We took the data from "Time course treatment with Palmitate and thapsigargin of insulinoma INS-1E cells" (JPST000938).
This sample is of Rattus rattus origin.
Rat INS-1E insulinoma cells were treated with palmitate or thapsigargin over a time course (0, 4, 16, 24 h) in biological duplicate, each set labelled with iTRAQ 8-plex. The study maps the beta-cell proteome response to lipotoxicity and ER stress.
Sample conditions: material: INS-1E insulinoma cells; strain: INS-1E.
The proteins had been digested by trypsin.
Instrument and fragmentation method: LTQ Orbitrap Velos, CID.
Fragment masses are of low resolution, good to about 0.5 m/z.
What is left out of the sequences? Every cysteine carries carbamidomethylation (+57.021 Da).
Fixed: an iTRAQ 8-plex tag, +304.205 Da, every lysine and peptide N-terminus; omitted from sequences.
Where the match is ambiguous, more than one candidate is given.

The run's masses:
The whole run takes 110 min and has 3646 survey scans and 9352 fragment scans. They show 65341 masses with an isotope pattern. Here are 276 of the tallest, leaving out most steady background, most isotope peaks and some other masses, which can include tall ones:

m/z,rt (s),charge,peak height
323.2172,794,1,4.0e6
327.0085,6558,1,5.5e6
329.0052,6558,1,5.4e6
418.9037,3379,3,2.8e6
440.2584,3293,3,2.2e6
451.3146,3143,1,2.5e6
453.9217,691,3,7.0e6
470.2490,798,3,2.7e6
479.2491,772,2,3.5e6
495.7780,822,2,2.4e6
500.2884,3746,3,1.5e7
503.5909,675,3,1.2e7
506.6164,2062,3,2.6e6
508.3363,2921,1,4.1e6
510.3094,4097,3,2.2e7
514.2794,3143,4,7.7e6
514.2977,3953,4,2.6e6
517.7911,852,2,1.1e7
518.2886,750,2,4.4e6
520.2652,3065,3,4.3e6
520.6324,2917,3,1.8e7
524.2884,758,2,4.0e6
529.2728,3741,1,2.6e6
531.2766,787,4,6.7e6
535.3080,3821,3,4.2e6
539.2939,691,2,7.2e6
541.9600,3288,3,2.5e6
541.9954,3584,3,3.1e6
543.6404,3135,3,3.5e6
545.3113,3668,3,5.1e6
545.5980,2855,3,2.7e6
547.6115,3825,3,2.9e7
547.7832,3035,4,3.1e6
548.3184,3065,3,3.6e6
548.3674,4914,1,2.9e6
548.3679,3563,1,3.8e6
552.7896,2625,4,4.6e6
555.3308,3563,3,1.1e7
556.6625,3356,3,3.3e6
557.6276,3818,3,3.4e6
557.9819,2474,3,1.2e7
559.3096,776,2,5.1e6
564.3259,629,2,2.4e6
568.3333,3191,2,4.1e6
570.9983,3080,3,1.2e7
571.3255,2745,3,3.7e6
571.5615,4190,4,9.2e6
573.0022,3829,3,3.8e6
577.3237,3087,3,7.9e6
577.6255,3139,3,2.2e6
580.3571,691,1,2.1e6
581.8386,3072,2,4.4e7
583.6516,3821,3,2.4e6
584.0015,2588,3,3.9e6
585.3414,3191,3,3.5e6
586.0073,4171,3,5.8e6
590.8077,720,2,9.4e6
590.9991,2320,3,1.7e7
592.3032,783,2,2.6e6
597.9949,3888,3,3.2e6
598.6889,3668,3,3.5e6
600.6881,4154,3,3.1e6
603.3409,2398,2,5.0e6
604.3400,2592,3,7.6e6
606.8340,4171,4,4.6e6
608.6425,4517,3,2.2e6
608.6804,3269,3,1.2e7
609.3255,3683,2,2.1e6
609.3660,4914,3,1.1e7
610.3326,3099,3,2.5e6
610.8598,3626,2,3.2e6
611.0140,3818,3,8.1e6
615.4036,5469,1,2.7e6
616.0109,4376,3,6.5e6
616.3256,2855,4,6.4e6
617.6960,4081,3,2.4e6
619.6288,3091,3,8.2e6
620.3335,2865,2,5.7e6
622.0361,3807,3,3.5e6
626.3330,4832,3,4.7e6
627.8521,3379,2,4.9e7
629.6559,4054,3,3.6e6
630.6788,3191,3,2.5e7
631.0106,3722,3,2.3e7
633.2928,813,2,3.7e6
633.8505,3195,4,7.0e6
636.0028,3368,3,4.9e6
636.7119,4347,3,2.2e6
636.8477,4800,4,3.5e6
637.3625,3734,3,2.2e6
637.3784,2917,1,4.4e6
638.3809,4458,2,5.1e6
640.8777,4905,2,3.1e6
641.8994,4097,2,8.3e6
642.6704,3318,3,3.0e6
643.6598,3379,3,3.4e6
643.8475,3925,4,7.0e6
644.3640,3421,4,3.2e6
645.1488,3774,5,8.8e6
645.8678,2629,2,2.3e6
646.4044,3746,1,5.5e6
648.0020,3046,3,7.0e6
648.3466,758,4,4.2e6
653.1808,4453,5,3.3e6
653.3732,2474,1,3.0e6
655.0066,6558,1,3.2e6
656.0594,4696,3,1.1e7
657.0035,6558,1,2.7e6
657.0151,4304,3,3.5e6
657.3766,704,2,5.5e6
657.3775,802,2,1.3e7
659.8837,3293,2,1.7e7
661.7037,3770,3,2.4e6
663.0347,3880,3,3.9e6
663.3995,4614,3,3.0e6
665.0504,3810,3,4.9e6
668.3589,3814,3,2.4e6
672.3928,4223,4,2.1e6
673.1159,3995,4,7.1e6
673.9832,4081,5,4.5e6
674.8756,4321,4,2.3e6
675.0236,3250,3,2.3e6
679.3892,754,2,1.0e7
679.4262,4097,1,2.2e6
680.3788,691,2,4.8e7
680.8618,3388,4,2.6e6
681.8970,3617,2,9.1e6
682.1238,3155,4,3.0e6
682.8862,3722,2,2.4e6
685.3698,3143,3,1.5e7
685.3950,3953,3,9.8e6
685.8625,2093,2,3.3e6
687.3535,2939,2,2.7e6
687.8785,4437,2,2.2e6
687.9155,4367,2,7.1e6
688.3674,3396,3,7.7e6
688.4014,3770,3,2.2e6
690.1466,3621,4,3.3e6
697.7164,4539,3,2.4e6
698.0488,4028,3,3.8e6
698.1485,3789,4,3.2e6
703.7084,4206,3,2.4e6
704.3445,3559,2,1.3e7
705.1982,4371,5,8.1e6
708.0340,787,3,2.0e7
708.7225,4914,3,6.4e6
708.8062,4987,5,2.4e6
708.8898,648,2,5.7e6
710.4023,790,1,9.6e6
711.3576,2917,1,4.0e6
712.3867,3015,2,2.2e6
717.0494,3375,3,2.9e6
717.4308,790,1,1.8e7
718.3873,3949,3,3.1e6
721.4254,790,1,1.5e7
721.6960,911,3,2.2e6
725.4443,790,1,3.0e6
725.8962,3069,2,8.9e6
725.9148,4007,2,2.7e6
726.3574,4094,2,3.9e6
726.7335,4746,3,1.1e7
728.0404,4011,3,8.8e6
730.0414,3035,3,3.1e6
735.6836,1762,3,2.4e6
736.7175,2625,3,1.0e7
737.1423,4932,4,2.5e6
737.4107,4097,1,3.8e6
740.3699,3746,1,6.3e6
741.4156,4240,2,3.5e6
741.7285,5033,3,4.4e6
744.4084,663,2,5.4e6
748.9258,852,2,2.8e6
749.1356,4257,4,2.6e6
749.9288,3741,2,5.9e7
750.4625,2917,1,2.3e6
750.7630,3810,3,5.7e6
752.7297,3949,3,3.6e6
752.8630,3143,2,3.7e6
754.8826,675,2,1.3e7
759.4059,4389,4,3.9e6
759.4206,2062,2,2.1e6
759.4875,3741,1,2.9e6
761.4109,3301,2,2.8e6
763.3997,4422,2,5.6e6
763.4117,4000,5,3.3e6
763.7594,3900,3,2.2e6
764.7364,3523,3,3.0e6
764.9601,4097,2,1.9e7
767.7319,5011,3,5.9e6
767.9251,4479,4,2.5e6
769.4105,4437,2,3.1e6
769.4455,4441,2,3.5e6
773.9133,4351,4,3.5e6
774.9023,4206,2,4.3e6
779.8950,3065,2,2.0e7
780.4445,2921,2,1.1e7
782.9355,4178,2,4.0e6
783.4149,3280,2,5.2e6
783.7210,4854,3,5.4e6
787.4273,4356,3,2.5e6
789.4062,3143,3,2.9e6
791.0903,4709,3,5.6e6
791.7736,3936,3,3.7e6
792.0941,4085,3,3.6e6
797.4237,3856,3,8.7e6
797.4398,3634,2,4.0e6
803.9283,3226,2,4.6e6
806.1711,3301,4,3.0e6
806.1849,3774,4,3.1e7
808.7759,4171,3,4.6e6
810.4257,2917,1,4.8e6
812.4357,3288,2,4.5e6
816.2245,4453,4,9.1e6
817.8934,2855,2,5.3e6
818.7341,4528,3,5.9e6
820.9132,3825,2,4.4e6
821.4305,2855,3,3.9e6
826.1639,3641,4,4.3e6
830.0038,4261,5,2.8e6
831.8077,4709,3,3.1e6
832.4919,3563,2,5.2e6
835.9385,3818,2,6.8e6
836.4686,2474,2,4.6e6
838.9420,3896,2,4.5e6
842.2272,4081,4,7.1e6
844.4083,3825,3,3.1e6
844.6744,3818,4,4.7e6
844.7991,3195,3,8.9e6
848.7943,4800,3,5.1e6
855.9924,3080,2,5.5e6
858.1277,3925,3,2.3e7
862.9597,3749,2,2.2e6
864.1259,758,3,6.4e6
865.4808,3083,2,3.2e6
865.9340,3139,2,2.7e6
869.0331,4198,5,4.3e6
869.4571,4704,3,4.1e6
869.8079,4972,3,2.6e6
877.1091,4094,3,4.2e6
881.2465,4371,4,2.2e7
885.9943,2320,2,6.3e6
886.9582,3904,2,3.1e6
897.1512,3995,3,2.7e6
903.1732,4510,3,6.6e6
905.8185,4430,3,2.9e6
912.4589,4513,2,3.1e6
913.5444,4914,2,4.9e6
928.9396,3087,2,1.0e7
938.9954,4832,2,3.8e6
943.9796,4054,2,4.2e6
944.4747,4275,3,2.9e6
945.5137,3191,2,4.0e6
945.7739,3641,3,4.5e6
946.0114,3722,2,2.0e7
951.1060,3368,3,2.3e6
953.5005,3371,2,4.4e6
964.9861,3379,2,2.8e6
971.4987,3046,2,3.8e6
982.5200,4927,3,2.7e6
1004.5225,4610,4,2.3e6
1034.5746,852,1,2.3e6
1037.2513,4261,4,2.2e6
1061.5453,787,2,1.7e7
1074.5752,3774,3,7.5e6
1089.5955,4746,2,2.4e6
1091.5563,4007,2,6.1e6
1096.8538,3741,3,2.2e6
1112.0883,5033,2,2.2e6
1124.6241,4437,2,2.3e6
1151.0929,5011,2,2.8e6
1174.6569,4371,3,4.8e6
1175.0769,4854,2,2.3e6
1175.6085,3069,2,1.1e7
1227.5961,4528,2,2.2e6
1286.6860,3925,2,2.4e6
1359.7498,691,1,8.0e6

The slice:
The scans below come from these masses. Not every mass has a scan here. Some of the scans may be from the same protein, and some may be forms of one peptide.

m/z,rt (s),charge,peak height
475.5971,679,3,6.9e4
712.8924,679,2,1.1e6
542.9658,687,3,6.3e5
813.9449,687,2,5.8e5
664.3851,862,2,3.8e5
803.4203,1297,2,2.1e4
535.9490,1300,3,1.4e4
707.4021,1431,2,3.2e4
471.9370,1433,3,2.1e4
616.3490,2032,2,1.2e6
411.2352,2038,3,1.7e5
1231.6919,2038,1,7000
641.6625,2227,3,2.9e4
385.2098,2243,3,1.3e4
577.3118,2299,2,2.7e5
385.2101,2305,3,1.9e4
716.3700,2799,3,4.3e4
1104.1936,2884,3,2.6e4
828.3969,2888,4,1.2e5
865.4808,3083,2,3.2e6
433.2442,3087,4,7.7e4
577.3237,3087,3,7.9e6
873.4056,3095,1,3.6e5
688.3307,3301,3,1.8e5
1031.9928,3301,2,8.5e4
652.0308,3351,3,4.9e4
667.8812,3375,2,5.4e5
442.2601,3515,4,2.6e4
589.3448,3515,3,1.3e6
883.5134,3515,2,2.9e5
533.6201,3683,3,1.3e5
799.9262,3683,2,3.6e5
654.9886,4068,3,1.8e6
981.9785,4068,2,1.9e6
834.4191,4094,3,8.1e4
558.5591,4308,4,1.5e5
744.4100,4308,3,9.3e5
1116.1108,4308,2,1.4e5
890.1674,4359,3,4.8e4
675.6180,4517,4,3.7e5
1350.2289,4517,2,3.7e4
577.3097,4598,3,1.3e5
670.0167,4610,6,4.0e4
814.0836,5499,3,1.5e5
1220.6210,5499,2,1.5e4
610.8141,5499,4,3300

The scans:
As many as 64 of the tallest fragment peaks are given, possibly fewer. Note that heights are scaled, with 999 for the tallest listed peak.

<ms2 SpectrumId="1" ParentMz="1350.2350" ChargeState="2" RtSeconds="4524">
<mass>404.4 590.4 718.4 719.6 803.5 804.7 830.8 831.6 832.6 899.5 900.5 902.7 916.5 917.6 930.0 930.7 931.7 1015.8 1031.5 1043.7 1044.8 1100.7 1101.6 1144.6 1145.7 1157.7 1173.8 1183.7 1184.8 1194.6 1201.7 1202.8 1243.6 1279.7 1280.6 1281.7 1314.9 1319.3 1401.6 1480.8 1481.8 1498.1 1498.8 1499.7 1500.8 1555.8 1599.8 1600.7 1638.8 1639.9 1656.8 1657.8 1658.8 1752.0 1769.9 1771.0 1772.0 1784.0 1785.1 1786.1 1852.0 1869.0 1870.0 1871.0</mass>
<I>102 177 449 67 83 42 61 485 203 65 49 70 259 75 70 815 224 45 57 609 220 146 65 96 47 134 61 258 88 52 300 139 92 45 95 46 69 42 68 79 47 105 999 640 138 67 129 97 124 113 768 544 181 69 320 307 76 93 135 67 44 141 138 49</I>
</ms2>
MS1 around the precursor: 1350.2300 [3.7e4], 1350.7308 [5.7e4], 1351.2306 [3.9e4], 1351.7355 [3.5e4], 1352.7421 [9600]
Proposed sequence: VGEQIVIGTPGTVLDW[+31.9898]CSK (high)
Protein: RNA helicase (Ddx19b, A0A8I6GAE6, Rattus norvegicus)
Matched peaks: b1 (404.4), b3 (590.4), b4 (718.4), b4 isotope (719.6), a5 (803.5), b5 (831.6), b5 isotope (832.6), y4-NH3 (899.5), a6 (902.7), y4 (916.5), y4 isotope (917.6), b6 (930.7), b6 isotope (931.7), a7 (1015.8), y5 (1031.5), b7 (1043.7), b7 isotope (1044.8), b8 (1100.7), b8 isotope (1101.6), y6 (1144.6), y6 isotope (1145.7), a9 (1173.8), b9-H2O (1183.7), b9-H2O isotope (1184.8), b9 (1201.7), b9 isotope (1202.8), y7 (1243.6), b10-H2O (1280.6), y9 (1401.6), y10-H2O (1480.8), y10 (1498.8), y10 isotope (1499.7), y11 (1599.8), y11 isotope (1600.7), y12-H2O (1638.8), y12-H2O isotope (1639.9), y12 (1656.8), y12 isotope (1657.8), y13-H2O (1752.0), y13 (1769.9), y13 isotope (1771.0), b15 (1784.0), y14-NH3 (1852.0), y14 (1869.0), y14 isotope (1870.0)

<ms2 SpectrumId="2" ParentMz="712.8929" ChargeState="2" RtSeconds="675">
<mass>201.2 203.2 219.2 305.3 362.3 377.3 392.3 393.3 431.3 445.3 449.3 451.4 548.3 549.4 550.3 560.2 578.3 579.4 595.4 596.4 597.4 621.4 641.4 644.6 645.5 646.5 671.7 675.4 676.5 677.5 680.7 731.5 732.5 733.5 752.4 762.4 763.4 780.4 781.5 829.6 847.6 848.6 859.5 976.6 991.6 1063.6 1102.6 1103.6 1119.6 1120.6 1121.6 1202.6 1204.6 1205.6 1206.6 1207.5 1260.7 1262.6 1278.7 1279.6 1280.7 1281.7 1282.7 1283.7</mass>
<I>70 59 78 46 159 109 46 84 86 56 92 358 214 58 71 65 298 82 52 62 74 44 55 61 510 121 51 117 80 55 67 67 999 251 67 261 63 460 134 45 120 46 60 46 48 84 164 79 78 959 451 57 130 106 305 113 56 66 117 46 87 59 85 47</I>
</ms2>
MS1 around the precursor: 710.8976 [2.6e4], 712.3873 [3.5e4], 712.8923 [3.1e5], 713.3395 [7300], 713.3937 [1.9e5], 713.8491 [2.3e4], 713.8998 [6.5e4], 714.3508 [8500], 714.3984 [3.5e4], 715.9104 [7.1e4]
Proposed sequence: GSEDSPPK (very high)
Protein: Phosphatidylserine synthase 1 (Ptdss1, Q5PQL5, Rattus norvegicus)
Matched peaks: b1 (362.3), b2-H2O (431.3), b2 (449.3), y1 (451.4), y2 (548.3), y2 isotope (549.4), a3 (550.3), b3-H2O (560.2), b3 (578.3), b3 isotope (579.4), y3 (645.5), y3 isotope (646.5), b4-H2O (675.4), y4 (732.5), y4 isotope (733.5), a5 (752.4), b5-H2O (762.4), b5-H2O isotope (763.4), b5 (780.4), b5 isotope (781.5), y5-H2O (829.6), y5 (847.6), y5 isotope (848.6), b6-H2O (859.5), y6 (976.6), y7 (1063.6)

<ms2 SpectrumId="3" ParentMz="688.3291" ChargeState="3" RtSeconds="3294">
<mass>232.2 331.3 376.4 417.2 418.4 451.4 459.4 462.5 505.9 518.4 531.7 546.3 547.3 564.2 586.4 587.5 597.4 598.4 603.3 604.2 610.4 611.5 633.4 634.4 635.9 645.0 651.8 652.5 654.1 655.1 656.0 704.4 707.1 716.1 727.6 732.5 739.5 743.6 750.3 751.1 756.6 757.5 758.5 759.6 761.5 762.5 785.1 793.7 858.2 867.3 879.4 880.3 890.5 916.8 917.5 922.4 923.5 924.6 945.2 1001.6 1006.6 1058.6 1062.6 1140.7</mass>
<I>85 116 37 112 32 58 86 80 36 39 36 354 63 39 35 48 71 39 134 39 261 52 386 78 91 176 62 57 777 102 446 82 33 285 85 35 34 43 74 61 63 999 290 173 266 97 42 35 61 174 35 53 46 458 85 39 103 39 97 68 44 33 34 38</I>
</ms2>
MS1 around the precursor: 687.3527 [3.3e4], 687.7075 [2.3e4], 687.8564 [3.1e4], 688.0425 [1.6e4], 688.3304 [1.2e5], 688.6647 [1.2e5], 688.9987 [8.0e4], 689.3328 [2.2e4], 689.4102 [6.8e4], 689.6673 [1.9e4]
Proposed sequence: GTFFPM[+15.9949]GDEGASSQVGR (very high)
Protein: Protein deacetylase HDAC6 (Hdac6, A0A8I6GM68, Rattus norvegicus)
Matched peaks: y2 (232.2), y3 (331.3), y4 (459.4), y5 (546.3), y5 isotope (547.3), b8 2+ (587.5), b3 (610.4), b3 isotope (611.5), y6 (633.4), y6 isotope (634.4), y13-H2O 2+ (645.0), y13 2+ (654.1), y7 (704.4), b11 2+ (716.1), y14 2+ (727.6), b4-H2O (739.5), b4 (757.5), b4 isotope (758.5), y8 (761.5), y8 isotope (762.5), b14 2+ (867.3), y9 (890.5), b15 2+ (916.8), b16 2+ (945.2), b6 (1001.6), b7 (1058.6), y11 (1062.6)

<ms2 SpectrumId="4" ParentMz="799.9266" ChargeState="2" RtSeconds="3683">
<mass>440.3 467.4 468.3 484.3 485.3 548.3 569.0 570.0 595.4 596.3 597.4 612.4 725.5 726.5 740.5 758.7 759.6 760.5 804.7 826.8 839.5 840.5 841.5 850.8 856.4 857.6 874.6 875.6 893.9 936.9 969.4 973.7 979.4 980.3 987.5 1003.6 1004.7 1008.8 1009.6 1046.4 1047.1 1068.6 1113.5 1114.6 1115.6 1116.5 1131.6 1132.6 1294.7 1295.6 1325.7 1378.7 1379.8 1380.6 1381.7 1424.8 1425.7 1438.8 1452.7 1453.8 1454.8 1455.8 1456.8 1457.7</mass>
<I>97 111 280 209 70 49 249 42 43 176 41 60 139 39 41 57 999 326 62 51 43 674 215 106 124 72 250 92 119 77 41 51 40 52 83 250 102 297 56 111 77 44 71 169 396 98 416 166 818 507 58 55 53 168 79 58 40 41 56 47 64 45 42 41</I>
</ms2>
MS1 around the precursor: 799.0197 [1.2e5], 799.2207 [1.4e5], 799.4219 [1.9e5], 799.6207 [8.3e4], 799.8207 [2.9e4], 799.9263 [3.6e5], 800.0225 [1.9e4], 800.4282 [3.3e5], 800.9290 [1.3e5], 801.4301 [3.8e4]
Proposed sequence: YQEDFQPLVR (very high)
Protein: Queuine tRNA-ribosyltransferase accessory subunit 2 (Qtrt2, A0A1W2Q6P4, Rattus norvegicus)
Matched peaks: a1 (440.3), y4-NH3 (467.4), b1 (468.3), y4 (484.3), y4 isotope (485.3), y5-NH3 (595.4), b2 (596.3), b2 isotope (597.4), y5 (612.4), b3 (725.5), b3 isotope (726.5), y6 (759.6), y6 isotope (760.5), b4 (840.5), b4 isotope (841.5), y7 (874.6), y7 isotope (875.6), b5-H2O (969.4), b5 (987.5), y8 (1003.6), y8 isotope (1004.7), y9-H2O (1113.5), y9-NH3 (1114.6), b6 (1115.6), b6 isotope (1116.5), y9 (1131.6), y9 isotope (1132.6), b8 (1325.7), b9 (1424.8), b9 isotope (1425.7)

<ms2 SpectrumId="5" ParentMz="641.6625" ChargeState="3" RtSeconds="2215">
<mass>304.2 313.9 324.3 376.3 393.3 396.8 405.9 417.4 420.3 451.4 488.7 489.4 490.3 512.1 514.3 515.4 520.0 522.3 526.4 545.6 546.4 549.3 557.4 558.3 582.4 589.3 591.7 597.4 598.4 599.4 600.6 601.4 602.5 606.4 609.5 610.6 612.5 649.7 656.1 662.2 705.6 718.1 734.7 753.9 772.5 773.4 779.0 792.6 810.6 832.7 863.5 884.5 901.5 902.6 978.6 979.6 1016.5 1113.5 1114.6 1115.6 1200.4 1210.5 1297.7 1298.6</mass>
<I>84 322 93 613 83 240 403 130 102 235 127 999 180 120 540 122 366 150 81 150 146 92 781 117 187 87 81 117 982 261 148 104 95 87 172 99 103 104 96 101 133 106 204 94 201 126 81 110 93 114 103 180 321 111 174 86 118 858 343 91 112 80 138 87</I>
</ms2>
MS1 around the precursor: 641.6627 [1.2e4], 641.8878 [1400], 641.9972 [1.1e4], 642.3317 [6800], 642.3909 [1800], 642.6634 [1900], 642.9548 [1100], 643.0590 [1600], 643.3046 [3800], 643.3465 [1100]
Proposed sequence: unidentified

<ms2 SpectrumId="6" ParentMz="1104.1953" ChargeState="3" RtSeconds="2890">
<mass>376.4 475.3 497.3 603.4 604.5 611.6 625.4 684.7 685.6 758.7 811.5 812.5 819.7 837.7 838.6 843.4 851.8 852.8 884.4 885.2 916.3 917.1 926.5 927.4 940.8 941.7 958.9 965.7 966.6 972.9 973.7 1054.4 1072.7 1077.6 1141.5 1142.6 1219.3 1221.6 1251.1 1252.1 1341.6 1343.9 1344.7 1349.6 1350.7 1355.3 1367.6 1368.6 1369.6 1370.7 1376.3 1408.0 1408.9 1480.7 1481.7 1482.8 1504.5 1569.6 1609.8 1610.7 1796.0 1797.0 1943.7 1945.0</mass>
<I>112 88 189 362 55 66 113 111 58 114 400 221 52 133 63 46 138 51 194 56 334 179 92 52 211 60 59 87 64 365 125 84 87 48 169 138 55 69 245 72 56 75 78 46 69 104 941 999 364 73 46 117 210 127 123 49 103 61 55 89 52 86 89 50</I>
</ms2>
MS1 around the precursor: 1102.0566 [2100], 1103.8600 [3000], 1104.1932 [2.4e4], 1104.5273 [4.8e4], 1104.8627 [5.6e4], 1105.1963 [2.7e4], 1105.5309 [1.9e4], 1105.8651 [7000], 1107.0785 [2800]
Proposed sequence: AVQPHQQQM[+15.9949]FGEELPESQDGEQPGPAR (very high)
Protein: RNA polymerase II subunit A C-terminal domain phosphatase (Ctdp1, A0A0G2K0J7, Rattus norvegicus)
Matched peaks: b1 (376.4), b2 (475.3), y5 (497.3), b3 (603.4), b3 isotope (604.5), b8 2+ (611.6), y6 (625.4), y13 2+ or b9 2+ (684.7), b10 2+ (758.7), y8 (811.5), y8 isotope (812.5), b5 (837.7), b5 isotope (838.6), b12 2+ (851.8), b13 2+ (916.3), y9 (926.5), y9 isotope (927.4), b6 (965.7), b6 isotope (966.6), b14 2+ (972.9), y10 (1054.4), y11 (1141.5), y11 isotope (1142.6), b8 (1221.6), b21 2+ (1343.9), y13-H2O (1349.6), y13 (1367.6), b9 (1368.6), b9 isotope (1369.6), b22 2+ (1408.0), y14 (1480.7), y14 isotope (1481.7), y15 (1609.8), y17 (1796.0)

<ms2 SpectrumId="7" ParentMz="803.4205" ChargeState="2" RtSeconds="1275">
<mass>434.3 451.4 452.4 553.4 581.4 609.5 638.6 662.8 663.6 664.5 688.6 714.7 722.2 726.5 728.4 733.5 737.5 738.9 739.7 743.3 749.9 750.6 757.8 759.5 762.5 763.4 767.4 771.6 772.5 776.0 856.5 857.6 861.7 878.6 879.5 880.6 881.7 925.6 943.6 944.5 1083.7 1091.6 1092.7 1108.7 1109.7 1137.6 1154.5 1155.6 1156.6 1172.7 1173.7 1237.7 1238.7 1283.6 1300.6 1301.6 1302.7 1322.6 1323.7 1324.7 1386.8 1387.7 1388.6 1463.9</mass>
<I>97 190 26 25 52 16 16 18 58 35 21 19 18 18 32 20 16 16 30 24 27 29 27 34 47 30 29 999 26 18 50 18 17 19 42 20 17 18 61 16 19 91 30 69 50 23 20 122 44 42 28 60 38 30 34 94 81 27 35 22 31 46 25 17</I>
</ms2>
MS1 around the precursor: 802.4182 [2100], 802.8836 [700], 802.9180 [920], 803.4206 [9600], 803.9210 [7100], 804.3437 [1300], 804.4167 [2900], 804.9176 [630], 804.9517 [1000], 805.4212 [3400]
Proposed sequence: EFM[+15.9949]QSPDK (very high)
Protein: Proton-activated chloride channel (Pacc1, Q66H28, Rattus norvegicus)
Matched peaks: b1 (434.3), y1 (451.4), y1 isotope (452.4), a2 (553.4), b2 (581.4), y3 (663.6), b3 (728.4), y4 (750.6), b4 (856.5), b4 isotope (857.6), b5 (943.6), b5 isotope (944.5), b7-H2O (1137.6), b7 (1155.6), b7 isotope (1156.6), y7 (1172.7), y7 isotope (1173.7)

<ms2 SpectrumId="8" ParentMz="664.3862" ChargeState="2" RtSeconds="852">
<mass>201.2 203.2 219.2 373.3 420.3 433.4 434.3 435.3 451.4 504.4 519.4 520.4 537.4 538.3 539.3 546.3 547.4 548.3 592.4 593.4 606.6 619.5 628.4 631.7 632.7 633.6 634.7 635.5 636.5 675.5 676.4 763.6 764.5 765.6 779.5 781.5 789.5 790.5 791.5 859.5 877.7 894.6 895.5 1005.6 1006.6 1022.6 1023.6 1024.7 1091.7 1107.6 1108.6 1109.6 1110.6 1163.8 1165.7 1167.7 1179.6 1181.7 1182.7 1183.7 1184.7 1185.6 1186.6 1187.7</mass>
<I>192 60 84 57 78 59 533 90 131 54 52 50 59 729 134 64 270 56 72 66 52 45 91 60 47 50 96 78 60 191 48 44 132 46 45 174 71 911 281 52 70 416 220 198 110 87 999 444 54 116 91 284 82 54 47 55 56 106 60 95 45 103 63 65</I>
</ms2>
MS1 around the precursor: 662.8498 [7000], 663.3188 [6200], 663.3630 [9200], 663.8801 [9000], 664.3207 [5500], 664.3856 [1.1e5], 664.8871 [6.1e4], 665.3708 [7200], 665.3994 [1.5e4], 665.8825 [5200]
Proposed sequence: AGIEDSK (moderate) / EALGDSK (very low)
More than one sequence is compatible with the scan.
Protein: PCI domain-containing protein 2 (Pcid2, A0ABK0LYJ9, Rattus norvegicus), if the peptide is right
Matched peaks, taking the likeliest candidate: y1-NH3 (434.3), y1-NH3 isotope (435.3), y1 (451.4), y2 (538.3), y2 isotope (539.3), b3 (546.3), b4 (675.5), b4 isotope (676.4), y4-H2O (764.5), y4-H2O isotope (765.6), b5 (790.5), b5 isotope (791.5), b6-H2O (859.5), y5 (895.5)

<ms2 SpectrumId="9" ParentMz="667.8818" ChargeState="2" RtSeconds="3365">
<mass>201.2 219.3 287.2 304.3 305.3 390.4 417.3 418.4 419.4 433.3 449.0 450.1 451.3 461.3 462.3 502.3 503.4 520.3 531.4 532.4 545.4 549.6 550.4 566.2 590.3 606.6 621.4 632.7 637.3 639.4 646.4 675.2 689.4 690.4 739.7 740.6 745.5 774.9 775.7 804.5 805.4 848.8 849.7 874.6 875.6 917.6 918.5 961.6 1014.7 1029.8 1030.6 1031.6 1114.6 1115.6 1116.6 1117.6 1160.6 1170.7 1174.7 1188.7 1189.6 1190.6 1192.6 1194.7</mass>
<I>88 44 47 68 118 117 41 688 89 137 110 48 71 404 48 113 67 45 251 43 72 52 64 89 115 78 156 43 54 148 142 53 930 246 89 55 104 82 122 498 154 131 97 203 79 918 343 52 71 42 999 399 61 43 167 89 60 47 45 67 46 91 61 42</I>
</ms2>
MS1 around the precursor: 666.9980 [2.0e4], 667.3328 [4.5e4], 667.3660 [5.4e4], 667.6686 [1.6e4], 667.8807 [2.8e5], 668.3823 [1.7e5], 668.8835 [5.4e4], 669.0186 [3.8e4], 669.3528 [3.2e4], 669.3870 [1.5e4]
Proposed sequence: LLDVESAQR (very high)
Protein: Phosphatase and actin regulator 1 (Phactr1, P62024, Rattus norvegicus)
Matched peaks: a1 (390.4), b1 (418.4), b1 isotope (419.4), y4 (461.3), y4 isotope (462.3), b2 (531.4), b2 isotope (532.4), y5 (590.3), b3 (646.4), y6 (689.4), y6 isotope (690.4), b4 (745.5), y7 (804.5), y7 isotope (805.4), b5 (874.6), b5 isotope (875.6), y8 (917.6), y8 isotope (918.5), b6 (961.6), b7-H2O (1014.7), b8 (1160.6)

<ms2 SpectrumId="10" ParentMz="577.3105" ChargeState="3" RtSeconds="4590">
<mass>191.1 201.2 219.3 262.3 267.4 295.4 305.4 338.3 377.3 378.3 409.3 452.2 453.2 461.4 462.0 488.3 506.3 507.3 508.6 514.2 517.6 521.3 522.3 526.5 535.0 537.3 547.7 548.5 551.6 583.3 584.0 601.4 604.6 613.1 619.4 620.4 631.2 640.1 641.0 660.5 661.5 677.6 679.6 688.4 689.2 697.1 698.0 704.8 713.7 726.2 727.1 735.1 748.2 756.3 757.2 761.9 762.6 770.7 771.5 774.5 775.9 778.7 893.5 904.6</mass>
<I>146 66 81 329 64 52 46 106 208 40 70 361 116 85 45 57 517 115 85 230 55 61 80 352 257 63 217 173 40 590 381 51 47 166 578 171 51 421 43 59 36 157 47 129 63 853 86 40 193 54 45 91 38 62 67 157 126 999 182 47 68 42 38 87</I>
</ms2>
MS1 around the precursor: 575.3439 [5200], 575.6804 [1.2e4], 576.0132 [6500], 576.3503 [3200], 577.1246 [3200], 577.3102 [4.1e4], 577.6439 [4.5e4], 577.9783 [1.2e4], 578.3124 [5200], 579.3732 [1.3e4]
Proposed sequence: unassigned

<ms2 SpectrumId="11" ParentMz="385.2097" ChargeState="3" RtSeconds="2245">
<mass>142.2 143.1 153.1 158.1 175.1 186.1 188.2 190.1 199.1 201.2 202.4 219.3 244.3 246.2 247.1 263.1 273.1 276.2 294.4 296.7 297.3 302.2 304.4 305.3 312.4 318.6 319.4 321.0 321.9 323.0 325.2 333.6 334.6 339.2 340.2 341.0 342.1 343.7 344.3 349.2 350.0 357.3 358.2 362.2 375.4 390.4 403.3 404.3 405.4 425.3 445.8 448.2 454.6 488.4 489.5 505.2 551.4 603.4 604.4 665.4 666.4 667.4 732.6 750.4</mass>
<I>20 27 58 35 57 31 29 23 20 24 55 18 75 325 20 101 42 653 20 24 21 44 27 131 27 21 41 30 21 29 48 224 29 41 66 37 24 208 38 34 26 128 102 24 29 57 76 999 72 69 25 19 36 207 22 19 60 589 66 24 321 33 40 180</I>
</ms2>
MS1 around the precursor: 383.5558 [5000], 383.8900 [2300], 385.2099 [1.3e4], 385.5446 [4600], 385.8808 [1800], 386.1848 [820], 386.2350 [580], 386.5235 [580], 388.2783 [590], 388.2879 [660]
Proposed sequence: VM[+15.9949]DLEAR (very high)
Protein: NHL repeat containing 2 (Nhlrc2, A0ABK0M4I3, Rattus norvegicus)
Matched peaks: y1 (175.1), y2 (246.2), b2 2+ (276.2), y5 2+ (302.2), b3 2+ (333.6), y3-H2O (357.3), b1 (404.3), b1 isotope (405.4), y4 (488.4), y4 isotope (489.5), b2 (551.4), y5 (603.4), y5 isotope (604.4), b3 (666.4), b3 isotope (667.4), y6 (750.4)

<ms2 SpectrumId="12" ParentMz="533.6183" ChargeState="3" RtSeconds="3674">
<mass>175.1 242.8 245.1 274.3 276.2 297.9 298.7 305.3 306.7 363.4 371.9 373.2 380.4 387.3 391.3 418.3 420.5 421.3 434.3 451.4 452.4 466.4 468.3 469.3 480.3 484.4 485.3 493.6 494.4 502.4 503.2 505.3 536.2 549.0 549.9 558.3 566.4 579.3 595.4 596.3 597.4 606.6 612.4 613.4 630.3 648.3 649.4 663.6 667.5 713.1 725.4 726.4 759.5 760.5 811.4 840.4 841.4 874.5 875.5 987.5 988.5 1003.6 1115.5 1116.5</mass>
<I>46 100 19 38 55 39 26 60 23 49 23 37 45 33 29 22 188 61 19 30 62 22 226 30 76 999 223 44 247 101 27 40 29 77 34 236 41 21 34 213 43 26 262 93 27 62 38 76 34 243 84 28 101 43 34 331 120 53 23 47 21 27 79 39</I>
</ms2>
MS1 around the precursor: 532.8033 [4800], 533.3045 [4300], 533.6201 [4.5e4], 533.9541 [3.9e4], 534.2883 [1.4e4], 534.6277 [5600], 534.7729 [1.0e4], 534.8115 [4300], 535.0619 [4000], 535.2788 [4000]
Same neutral mass as scan 4, at another charge and at about the same time. Recurring here: that scan's b4, b5, b6, y4, y5, y6, y7 and y8.
Proposed sequence: YQEDFQPLVR (very high)
Protein: Queuine tRNA-ribosyltransferase accessory subunit 2 (Qtrt2, A0A1W2Q6P4, Rattus norvegicus)
Matched peaks: y1 (175.1), y4 2+ (242.8), y2 (274.3), y5 2+ (306.7), y6 2+ (380.4), y3 (387.3), y4-H2O (466.4), b1 (468.3), b1 isotope (469.3), y4 (484.4), y4 isotope (485.3), b5 2+ (494.4), y8 2+ (502.4), b6 2+ (558.3), y9 2+ (566.4), y5-NH3 (595.4), b2 (596.3), b2 isotope (597.4), y5 (612.4), y5 isotope (613.4), b9 2+ (713.1), b3 (725.4), b3 isotope (726.4), y6 (759.5), y6 isotope (760.5), b4 (840.4), b4 isotope (841.4), y7 (874.5), y7 isotope (875.5), b5 (987.5), b5 isotope (988.5), y8 (1003.6), b6 (1115.5), b6 isotope (1116.5)

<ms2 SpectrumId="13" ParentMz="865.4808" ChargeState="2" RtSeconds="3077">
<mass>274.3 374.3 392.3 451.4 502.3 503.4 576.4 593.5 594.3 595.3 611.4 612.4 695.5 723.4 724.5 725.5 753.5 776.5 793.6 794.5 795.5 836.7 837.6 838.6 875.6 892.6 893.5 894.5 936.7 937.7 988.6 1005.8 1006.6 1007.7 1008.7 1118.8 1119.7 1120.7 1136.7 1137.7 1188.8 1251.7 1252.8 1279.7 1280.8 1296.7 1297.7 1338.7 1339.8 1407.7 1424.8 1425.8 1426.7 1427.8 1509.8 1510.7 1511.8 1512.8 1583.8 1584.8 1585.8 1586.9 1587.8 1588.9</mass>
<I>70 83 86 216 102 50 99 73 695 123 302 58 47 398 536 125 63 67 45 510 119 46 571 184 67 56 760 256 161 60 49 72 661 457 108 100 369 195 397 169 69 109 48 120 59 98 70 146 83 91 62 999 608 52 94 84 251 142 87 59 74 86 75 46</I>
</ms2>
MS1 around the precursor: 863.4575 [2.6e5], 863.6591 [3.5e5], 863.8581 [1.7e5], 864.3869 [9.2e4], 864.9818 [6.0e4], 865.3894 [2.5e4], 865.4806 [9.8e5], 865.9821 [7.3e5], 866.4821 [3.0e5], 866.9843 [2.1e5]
Proposed sequence: SSDEAVILCK (very high)
Protein: 26S proteasome non-ATPase regulatory subunit 13 (Psmd13, B0BN93, Rattus norvegicus)
Matched peaks: b1 (392.3), y1 or a2 (451.4), b3-H2O (576.4), y2-H2O (593.5), b3 (594.3), b3 isotope (595.3), y2 (611.4), y2 isotope (612.4), a4 (695.5), b4 (723.4), y3 (724.5), y3 isotope (725.5), b5-H2O (776.5), b5 (794.5), b5 isotope (795.5), y4 (837.6), y4 isotope (838.6), b6-H2O (875.6), b6 (893.5), b6 isotope (894.5), y5 (936.7), y5 isotope (937.7), b7-H2O (988.6), b7 (1006.6), y6 (1007.7), y6 isotope (1008.7), b8 (1119.7), b8 isotope (1120.7), y7 (1136.7), y7 isotope (1137.7), y8 (1251.7), y8 isotope (1252.8), b9 (1279.7), b9 isotope (1280.8), y9 (1338.7), y9 isotope (1339.8)

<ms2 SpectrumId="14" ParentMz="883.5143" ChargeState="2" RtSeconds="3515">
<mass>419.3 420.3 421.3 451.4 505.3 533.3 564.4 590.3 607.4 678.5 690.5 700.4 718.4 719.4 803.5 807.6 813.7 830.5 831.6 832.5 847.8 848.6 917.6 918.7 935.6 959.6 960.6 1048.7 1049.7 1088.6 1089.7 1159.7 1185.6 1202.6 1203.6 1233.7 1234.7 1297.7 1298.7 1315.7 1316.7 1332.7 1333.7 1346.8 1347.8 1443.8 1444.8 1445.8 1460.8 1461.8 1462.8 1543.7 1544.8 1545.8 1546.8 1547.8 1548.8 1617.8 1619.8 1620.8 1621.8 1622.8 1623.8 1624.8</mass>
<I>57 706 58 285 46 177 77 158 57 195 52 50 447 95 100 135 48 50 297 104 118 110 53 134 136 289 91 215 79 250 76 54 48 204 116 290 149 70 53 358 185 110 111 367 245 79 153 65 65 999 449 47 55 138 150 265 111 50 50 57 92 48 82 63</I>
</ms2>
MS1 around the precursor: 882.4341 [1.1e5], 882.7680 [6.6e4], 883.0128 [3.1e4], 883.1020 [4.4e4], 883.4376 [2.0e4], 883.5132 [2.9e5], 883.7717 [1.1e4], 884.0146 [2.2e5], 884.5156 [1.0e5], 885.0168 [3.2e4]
Proposed sequence: DLGQLQENLK (very high)
Protein: Cell division cycle and apoptosis regulator protein 1 (Ccar1, D4A2P1, Rattus norvegicus)
Matched peaks: b1 (420.3), b1 isotope (421.3), y1 (451.4), a2 (505.3), b2 (533.3), y2 (564.4), b3 (590.3), y3 (678.5), a4 (690.5), b4-H2O (700.4), b4 (718.4), b4 isotope (719.4), a5 (803.5), y4 (807.6), b5 (831.6), b5 isotope (832.5), y5-H2O (917.6), y5 (935.6), b6 (959.6), b6 isotope (960.6), y6 (1048.7), y6 isotope (1049.7), b7 (1088.6), b7 isotope (1089.7), y7-NH3 (1159.7), b8-NH3 (1185.6), b8 (1202.6), b8 isotope (1203.6), y8 (1233.7), y8 isotope (1234.7), b9-H2O (1297.7), b9 (1315.7), b9 isotope (1316.7), y9 (1346.8), y9 isotope (1347.8)

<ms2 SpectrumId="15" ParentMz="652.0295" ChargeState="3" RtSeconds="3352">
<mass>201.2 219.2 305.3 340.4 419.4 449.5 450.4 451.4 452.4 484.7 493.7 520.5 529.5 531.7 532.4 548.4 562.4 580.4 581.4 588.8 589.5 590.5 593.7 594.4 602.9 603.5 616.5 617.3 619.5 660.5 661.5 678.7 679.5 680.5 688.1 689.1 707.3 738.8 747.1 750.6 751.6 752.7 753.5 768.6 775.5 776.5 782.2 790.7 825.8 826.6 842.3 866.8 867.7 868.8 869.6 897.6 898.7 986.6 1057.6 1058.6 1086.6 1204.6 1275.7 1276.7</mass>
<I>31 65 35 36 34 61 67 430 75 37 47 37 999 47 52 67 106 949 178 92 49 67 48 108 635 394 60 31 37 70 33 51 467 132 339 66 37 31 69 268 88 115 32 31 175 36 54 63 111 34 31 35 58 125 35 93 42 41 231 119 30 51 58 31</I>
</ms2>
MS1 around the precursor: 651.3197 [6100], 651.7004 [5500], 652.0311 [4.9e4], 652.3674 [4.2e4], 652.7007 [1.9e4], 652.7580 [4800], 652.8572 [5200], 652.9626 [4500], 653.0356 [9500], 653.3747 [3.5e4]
Proposed sequence: NLQDPNAFAVEK (very high)
Protein: Nuclear protein in the AT region (Predicted) (Npat, A6J4J5, Rattus norvegicus)
Matched peaks: y3 2+ (340.4), b1 (419.4), y5 2+ (449.5), y1 (451.4), y1 isotope (452.4), b7-H2O 2+ (520.5), b7 2+ (529.5), b2 (532.4), y2-H2O (562.4), y2 (580.4), y2 isotope (581.4), y8 2+ (590.5), b8 2+ (602.9), b3 (660.5), y3 (679.5), y3 isotope (680.5), b10 2+ (688.1), y4 (750.6), y4 isotope (751.6), b11 2+ (752.7), y11 2+ (768.6), b4 (775.5), b4 isotope (776.5), y5 (897.6), y5 isotope (898.7), b6 (986.6), b7 (1057.6), b7 isotope (1058.6), b8 (1204.6), b9 (1275.7), b9 isotope (1276.7)

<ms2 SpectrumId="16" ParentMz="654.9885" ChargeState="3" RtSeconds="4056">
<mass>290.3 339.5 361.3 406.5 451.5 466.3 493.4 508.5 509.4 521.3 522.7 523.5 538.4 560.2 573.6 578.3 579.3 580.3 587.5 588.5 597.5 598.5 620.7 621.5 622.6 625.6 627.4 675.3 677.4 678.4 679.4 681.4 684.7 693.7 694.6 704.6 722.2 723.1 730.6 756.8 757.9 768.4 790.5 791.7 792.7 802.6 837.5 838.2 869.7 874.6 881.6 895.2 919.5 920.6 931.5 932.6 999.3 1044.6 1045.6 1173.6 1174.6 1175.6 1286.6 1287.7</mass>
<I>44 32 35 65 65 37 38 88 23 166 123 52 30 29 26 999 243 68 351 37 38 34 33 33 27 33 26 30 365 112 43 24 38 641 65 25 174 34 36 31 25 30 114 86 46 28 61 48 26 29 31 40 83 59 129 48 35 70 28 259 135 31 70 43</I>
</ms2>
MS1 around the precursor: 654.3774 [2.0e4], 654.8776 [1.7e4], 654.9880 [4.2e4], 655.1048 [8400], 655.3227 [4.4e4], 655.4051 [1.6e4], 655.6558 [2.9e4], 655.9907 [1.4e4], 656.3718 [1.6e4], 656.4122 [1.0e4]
Proposed sequence: TSYGW[+31.9898]IEIVGCADR (high)
Protein: Glycine--tRNA ligase (Gars1, Q5I0G4, Rattus norvegicus)
Matched peaks: y2 (290.3), y3 (361.3), b1 (406.5), b2 (493.4), y4 (521.3), y5 (578.3), y5 isotope (579.3), b7 2+ (587.5), y6 (677.4), y6 isotope (678.4), b9 2+ (693.7), b10 2+ (722.2), y7 (790.5), b12 2+ (837.5), b13 2+ (895.2), y8 (919.5), y8 isotope (920.6), b5 (931.5), b5 isotope (932.6), b6 (1044.6), b6 isotope (1045.6), b7 (1173.6), b7 isotope (1174.6)

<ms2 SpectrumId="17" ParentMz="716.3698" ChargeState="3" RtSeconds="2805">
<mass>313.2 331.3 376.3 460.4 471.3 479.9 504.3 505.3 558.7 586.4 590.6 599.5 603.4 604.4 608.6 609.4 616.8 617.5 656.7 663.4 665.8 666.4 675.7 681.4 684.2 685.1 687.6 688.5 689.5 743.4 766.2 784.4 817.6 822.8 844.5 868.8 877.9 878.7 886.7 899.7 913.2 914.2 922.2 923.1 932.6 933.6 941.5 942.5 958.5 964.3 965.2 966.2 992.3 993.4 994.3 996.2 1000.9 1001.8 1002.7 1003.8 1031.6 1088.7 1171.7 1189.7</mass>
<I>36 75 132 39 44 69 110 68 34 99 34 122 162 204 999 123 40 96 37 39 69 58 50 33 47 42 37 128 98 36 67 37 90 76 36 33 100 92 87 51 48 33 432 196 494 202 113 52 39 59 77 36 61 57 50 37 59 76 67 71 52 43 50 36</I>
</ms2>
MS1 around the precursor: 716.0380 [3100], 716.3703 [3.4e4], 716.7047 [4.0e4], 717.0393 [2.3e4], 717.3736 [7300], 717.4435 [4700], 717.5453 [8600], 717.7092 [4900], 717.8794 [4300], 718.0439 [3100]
Proposed sequence: AQLAEDVGTPTGGGEERR (very high)
Protein: pantothenate kinase (Pank1, A0A8I5ZUU2, Rattus norvegicus)
Matched peaks: y2-H2O (313.2), y2 (331.3), b1 (376.3), y3 (460.4), y9 2+ (479.9), b2 (504.3), b9-H2O 2+ (586.4), y12-H2O 2+ or b3-H2O (599.5), y12 2+ (608.6), b3 (617.5), y13 2+ (665.8), b4 (688.5), y7-NH3 (743.4), b5 (817.6), y17 2+ (886.7), b6 (932.6), b6 isotope (933.6), y9-NH3 (941.5), y9-NH3 isotope (942.5), y9 (958.5), b7 (1031.6), b8 (1088.7), b9-H2O (1171.7), b9 (1189.7)

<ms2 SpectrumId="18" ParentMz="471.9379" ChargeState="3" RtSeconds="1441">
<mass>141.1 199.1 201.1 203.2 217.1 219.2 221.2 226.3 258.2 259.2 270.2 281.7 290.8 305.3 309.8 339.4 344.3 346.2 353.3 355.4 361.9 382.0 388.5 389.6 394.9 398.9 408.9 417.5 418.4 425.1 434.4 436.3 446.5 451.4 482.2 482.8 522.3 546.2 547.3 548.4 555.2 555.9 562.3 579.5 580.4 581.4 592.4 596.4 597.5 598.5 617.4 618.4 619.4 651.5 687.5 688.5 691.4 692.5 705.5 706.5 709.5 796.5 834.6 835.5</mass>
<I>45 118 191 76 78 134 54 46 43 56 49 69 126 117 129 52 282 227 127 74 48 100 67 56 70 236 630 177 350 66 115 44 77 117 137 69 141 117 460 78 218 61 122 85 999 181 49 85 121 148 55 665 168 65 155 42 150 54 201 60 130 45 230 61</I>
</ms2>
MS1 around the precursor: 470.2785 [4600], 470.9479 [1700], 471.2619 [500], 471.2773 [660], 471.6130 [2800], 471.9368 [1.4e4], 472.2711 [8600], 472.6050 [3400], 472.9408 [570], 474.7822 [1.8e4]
Proposed sequence: LEASEEK (very high)
Protein: Histidine--tRNA ligase, cytoplasmic (Hars1, Q4QQV4, Rattus norvegicus)
Matched peaks: y1 2+ (226.3), y2 2+ (290.8), b4-H2O 2+ (344.3), b4 2+ (353.3), y3 2+ (355.4), y4 2+ (398.9), b5-H2O 2+ (408.9), b1 (418.4), y5 2+ (434.4), y1 (451.4), b2 (547.3), b2 isotope (548.4), y2 (580.4), y2 isotope (581.4), b3 (618.4), b3 isotope (619.4), b4-H2O (687.5), b4-H2O isotope (688.5), y3-H2O (691.4), b4 (705.5), b4 isotope (706.5), y3 (709.5), y4 (796.5), b5 (834.6), b5 isotope (835.5)

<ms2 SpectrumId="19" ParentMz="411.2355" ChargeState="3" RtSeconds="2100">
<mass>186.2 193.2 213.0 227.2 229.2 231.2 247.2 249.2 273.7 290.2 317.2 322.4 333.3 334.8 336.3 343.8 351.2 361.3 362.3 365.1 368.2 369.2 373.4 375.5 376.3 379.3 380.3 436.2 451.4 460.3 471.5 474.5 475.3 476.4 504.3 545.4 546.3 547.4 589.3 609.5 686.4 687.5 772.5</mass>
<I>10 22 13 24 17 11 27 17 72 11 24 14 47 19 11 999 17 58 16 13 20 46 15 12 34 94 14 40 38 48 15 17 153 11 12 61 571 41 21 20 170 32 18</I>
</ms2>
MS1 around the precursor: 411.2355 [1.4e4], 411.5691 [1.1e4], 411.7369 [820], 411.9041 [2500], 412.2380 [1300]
Proposed sequence: GLAPEVADR (very high)
Protein: Histidine--tRNA ligase, cytoplasmic (Hars1, Q4QQV4, Rattus norvegicus)
Matched peaks: y6 2+ (343.8), y3 (361.3), y7 2+ (379.3), y4 (460.3), b2 (475.3), b2 isotope (476.4), b3 (546.3), b3 isotope (547.4), y5 (589.3), y6 (686.4), y6 isotope (687.5)

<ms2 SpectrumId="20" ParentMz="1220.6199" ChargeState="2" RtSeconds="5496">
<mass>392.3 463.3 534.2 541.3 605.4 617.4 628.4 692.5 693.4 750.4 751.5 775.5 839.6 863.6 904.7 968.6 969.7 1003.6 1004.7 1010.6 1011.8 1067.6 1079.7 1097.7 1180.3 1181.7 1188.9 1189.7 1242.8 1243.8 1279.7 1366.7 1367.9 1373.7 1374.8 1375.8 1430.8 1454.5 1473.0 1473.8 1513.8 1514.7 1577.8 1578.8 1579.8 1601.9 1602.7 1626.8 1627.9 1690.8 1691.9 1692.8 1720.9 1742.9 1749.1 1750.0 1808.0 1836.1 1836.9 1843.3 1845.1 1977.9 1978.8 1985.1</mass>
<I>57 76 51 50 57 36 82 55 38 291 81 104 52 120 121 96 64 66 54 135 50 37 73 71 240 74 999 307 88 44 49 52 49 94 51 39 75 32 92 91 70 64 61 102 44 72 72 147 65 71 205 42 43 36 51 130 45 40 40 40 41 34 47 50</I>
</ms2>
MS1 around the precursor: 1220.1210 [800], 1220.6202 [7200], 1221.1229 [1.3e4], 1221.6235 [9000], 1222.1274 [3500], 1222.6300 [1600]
Proposed sequence: SAATDIFSYLVEFSPSM[+15.9949]VR (very high)
Protein: RCG23322, isoform CRA_a (Ppp4r3b, A6JQA6, Rattus norvegicus)
Matched peaks: b1 (392.3), b2 (463.3), y5 (605.4), b4-H2O (617.4), y6 (692.5), b5 (750.4), b5 isotope (751.5), y7 (839.6), b6 (863.6), y8 (968.6), y8 isotope (969.7), b7 (1010.6), b7 isotope (1011.8), y9 (1067.6), b8-H2O (1079.7), b8 (1097.7), b9-H2O (1242.8), b9-H2O isotope (1243.8), b10 (1373.7), b10 isotope (1374.8), y12 (1430.8), b11 (1473.0), b11 isotope (1473.8), y13 (1577.8), b12 (1601.9), y14 (1690.8), a13 (1720.9), b13 (1749.1), a14 (1808.0), b14 (1836.1), b14 isotope (1836.9), y17 (1977.9), y17 isotope (1978.8)

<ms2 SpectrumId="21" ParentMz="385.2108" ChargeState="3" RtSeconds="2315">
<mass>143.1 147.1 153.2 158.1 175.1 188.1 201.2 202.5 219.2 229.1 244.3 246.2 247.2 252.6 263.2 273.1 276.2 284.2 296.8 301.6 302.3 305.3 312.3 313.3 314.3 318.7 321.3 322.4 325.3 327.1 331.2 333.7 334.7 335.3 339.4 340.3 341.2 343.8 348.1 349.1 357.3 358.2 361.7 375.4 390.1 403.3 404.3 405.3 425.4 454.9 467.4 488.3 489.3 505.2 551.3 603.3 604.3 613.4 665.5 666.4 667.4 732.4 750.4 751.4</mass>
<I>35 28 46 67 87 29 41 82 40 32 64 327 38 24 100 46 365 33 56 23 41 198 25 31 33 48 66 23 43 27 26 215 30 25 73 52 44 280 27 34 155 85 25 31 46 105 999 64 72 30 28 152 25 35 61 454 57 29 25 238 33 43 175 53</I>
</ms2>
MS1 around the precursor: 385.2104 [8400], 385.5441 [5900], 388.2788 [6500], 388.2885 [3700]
The same precursor as scan 11. The peaks in common include scan 11's b3, b3 2+, y1, y2, y4, y5, y5 2+ and y6.
Proposed sequence: VM[+15.9949]DLEAR (very high)
Protein: NHL repeat containing 2 (Nhlrc2, A0ABK0M4I3, Rattus norvegicus)
Matched peaks: y1 (175.1), y2-NH3 (229.1), y2 (246.2), b2 2+ (276.2), y5 2+ (302.3), b3 2+ (333.7), y3-H2O (357.3), b1 (404.3), b1 isotope (405.3), y4 (488.3), y4 isotope (489.3), b2 (551.3), y5 (603.3), y5 isotope (604.3), b3 (666.4), b3 isotope (667.4), y6 (750.4), y6 isotope (751.4)

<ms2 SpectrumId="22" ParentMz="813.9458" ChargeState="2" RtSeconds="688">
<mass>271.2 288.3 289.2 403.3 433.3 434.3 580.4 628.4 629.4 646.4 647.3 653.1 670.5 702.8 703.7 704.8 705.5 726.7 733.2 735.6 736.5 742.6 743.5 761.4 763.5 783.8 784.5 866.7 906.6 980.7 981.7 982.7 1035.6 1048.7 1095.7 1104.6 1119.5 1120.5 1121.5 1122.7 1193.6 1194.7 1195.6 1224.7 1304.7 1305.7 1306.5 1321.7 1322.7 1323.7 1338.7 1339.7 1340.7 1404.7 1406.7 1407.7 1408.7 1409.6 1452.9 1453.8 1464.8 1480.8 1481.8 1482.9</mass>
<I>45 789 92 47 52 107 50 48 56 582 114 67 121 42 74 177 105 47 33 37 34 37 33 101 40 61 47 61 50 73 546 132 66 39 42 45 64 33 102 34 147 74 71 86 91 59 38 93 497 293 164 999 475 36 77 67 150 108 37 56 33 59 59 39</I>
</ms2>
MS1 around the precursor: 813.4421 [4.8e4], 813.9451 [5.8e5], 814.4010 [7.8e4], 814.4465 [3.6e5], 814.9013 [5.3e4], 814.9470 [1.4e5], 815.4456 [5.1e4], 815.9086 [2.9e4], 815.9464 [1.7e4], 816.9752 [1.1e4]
Proposed sequence: EKDNEDLR (very high)
Protein: La ribonucleoprotein 4 (Larp4, A0A8I6ABX4, Rattus norvegicus)
Matched peaks: y2-NH3 (271.2), y2 (288.3), y3 (403.3), b1 (434.3), y5-H2O (628.4), y5-NH3 (629.4), y5 (646.4), y5 isotope (647.3), b6 2+ (670.5), y6 (761.4), b2 (866.7), b3 (981.7), b3 isotope (982.7), b4 (1095.7), y7 (1193.6), y7 isotope (1194.7), b5 (1224.7), b6-H2O (1321.7), b6-NH3 (1322.7), b6-NH3 isotope (1323.7), b6 (1339.7), b6 isotope (1340.7), b7 (1452.9)

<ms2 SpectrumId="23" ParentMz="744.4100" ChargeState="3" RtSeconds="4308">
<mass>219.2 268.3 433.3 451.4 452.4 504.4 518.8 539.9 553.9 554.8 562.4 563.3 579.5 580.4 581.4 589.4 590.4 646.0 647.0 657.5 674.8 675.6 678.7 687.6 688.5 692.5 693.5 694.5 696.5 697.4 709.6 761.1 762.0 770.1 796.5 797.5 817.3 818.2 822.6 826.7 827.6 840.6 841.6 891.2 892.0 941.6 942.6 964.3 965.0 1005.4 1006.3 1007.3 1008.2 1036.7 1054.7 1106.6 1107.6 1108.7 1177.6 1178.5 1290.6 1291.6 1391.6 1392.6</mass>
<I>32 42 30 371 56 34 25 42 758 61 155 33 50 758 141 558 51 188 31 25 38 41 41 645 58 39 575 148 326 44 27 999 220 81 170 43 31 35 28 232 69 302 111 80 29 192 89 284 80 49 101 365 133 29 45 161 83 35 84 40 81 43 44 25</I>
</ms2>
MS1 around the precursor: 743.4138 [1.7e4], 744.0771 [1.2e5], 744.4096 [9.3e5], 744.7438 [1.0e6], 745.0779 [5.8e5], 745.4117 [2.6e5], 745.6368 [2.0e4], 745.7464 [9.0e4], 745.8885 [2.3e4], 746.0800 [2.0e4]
Proposed sequence: QM[+15.9949]TDPNVALTFLEK (very high)
Protein: 26S proteasome non-ATPase regulatory subunit 13 (Psmd13, B0BN93, Rattus norvegicus)
Matched peaks: b1 (433.3), y1 (451.4), y1 isotope (452.4), b7 2+ (553.9), b2-H2O or y2-H2O (562.4), y2 or b2 (580.4), b8 2+ (589.4), b9 2+ (646.0), b10-H2O 2+ (687.6), y3 (693.5), y3 isotope (694.5), b10 2+ (696.5), y10-H2O 2+ (709.6), b11-H2O 2+ (761.1), b11 2+ (770.1), b4 (796.5), b4 isotope (797.5), y4-H2O (822.6), y12 2+ or b12 2+ (826.7), y4 (840.6), y4 isotope (841.6), y5 (941.6), y5 isotope (942.6), b6 (1007.3), b6 isotope (1008.2), y6-H2O (1036.7), y6 (1054.7), b7 (1106.6), b7 isotope (1107.6), b8 (1177.6), b8 isotope (1178.5), b9 (1290.6), b9 isotope (1291.6)

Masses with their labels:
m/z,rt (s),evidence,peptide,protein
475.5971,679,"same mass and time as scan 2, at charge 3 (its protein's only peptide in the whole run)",GSEDSPPK,Ptdss1 (rests on one peptide)
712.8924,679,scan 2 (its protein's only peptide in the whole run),GSEDSPPK,Ptdss1 (rests on one peptide)
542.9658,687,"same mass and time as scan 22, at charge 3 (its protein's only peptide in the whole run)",EKDNEDLR,Larp4 (rests on one peptide)
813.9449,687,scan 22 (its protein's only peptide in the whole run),EKDNEDLR,Larp4 (rests on one peptide)
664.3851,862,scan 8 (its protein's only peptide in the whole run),AGIEDSK (uncertain),"Pcid2, if the peptide is right (rests on one peptide)"
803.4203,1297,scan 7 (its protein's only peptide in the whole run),EFM[+15.9949]QSPDK,Pacc1 (rests on one peptide)
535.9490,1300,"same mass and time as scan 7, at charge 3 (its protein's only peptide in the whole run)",EFM[+15.9949]QSPDK,Pacc1 (rests on one peptide)
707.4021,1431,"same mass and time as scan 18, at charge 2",LEASEEK,Hars1
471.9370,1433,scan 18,LEASEEK,Hars1
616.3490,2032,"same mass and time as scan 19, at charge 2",GLAPEVADR,Hars1
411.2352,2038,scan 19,GLAPEVADR,Hars1
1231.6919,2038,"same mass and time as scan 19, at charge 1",GLAPEVADR,Hars1
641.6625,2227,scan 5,unassigned,-
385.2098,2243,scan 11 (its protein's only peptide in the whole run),VM[+15.9949]DLEAR,Nhlrc2 (rests on one peptide)
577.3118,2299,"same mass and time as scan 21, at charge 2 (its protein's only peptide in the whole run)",VM[+15.9949]DLEAR,Nhlrc2 (rests on one peptide)
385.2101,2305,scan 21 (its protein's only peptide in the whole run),VM[+15.9949]DLEAR,Nhlrc2 (rests on one peptide)
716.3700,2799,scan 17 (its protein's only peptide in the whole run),AQLAEDVGTPTGGGEERR,Pank1 (rests on one peptide)
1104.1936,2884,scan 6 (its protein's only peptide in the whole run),AVQPHQQQM[+15.9949]FGEELPESQDGEQPGPAR,Ctdp1 (rests on one peptide)
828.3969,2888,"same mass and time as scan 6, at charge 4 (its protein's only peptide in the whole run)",AVQPHQQQM[+15.9949]FGEELPESQDGEQPGPAR,Ctdp1 (rests on one peptide)
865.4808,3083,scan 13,SSDEAVILCK,Psmd13
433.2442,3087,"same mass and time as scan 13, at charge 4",SSDEAVILCK,Psmd13
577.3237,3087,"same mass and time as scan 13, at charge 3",SSDEAVILCK,Psmd13
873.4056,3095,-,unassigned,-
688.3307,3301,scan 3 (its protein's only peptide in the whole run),GTFFPM[+15.9949]GDEGASSQVGR,Hdac6 (rests on one peptide)
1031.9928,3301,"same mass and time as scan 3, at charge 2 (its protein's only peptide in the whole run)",GTFFPM[+15.9949]GDEGASSQVGR,Hdac6 (rests on one peptide)
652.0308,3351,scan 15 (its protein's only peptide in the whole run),NLQDPNAFAVEK,Npat (rests on one peptide)
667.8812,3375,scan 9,LLDVESAQR,Phactr1
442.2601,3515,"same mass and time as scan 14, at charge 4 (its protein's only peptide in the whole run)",DLGQLQENLK,Ccar1 (rests on one peptide)
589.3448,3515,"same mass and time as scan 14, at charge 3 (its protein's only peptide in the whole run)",DLGQLQENLK,Ccar1 (rests on one peptide)
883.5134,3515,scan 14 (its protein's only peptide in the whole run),DLGQLQENLK,Ccar1 (rests on one peptide)
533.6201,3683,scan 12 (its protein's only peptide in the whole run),YQEDFQPLVR,Qtrt2 (rests on one peptide)
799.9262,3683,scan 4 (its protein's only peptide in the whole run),YQEDFQPLVR,Qtrt2 (rests on one peptide)
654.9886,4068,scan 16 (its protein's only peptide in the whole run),TSYGW[+31.9898]IEIVGCADR,Gars1 (rests on one peptide)
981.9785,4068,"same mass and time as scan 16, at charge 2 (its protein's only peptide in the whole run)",TSYGW[+31.9898]IEIVGCADR,Gars1 (rests on one peptide)
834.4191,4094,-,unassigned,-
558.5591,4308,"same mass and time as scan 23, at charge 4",QM[+15.9949]TDPNVALTFLEK,Psmd13
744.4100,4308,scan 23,QM[+15.9949]TDPNVALTFLEK,Psmd13
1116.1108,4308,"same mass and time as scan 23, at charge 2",QM[+15.9949]TDPNVALTFLEK,Psmd13
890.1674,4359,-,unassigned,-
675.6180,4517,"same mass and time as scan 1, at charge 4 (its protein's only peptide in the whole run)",VGEQIVIGTPGTVLDW[+31.9898]CSK,Ddx19b (rests on one peptide)
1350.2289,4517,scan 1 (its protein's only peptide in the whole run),VGEQIVIGTPGTVLDW[+31.9898]CSK,Ddx19b (rests on one peptide)
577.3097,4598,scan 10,unassigned,-
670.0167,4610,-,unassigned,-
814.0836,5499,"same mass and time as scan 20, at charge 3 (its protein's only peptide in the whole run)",SAATDIFSYLVEFSPSM[+15.9949]VR,Ppp4r3b (rests on one peptide)
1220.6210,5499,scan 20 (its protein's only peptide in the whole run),SAATDIFSYLVEFSPSM[+15.9949]VR,Ppp4r3b (rests on one peptide)
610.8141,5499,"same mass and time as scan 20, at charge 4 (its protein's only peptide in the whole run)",SAATDIFSYLVEFSPSM[+15.9949]VR,Ppp4r3b (rests on one peptide)

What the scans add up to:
- Scans 13 and 23: 2 peptides of 26S proteasome non-ATPase regulatory subunit 13 (Psmd13, B0BN93, Rattus norvegicus). These scans cover residues 86-99 and 106-115 of its 376 residues.
- Scans 18 and 19: 2 peptides of Histidine--tRNA ligase, cytoplasmic (Hars1, Q4QQV4, Rattus norvegicus). These scans cover residues 258-266 and 397-403 of its 508 residues.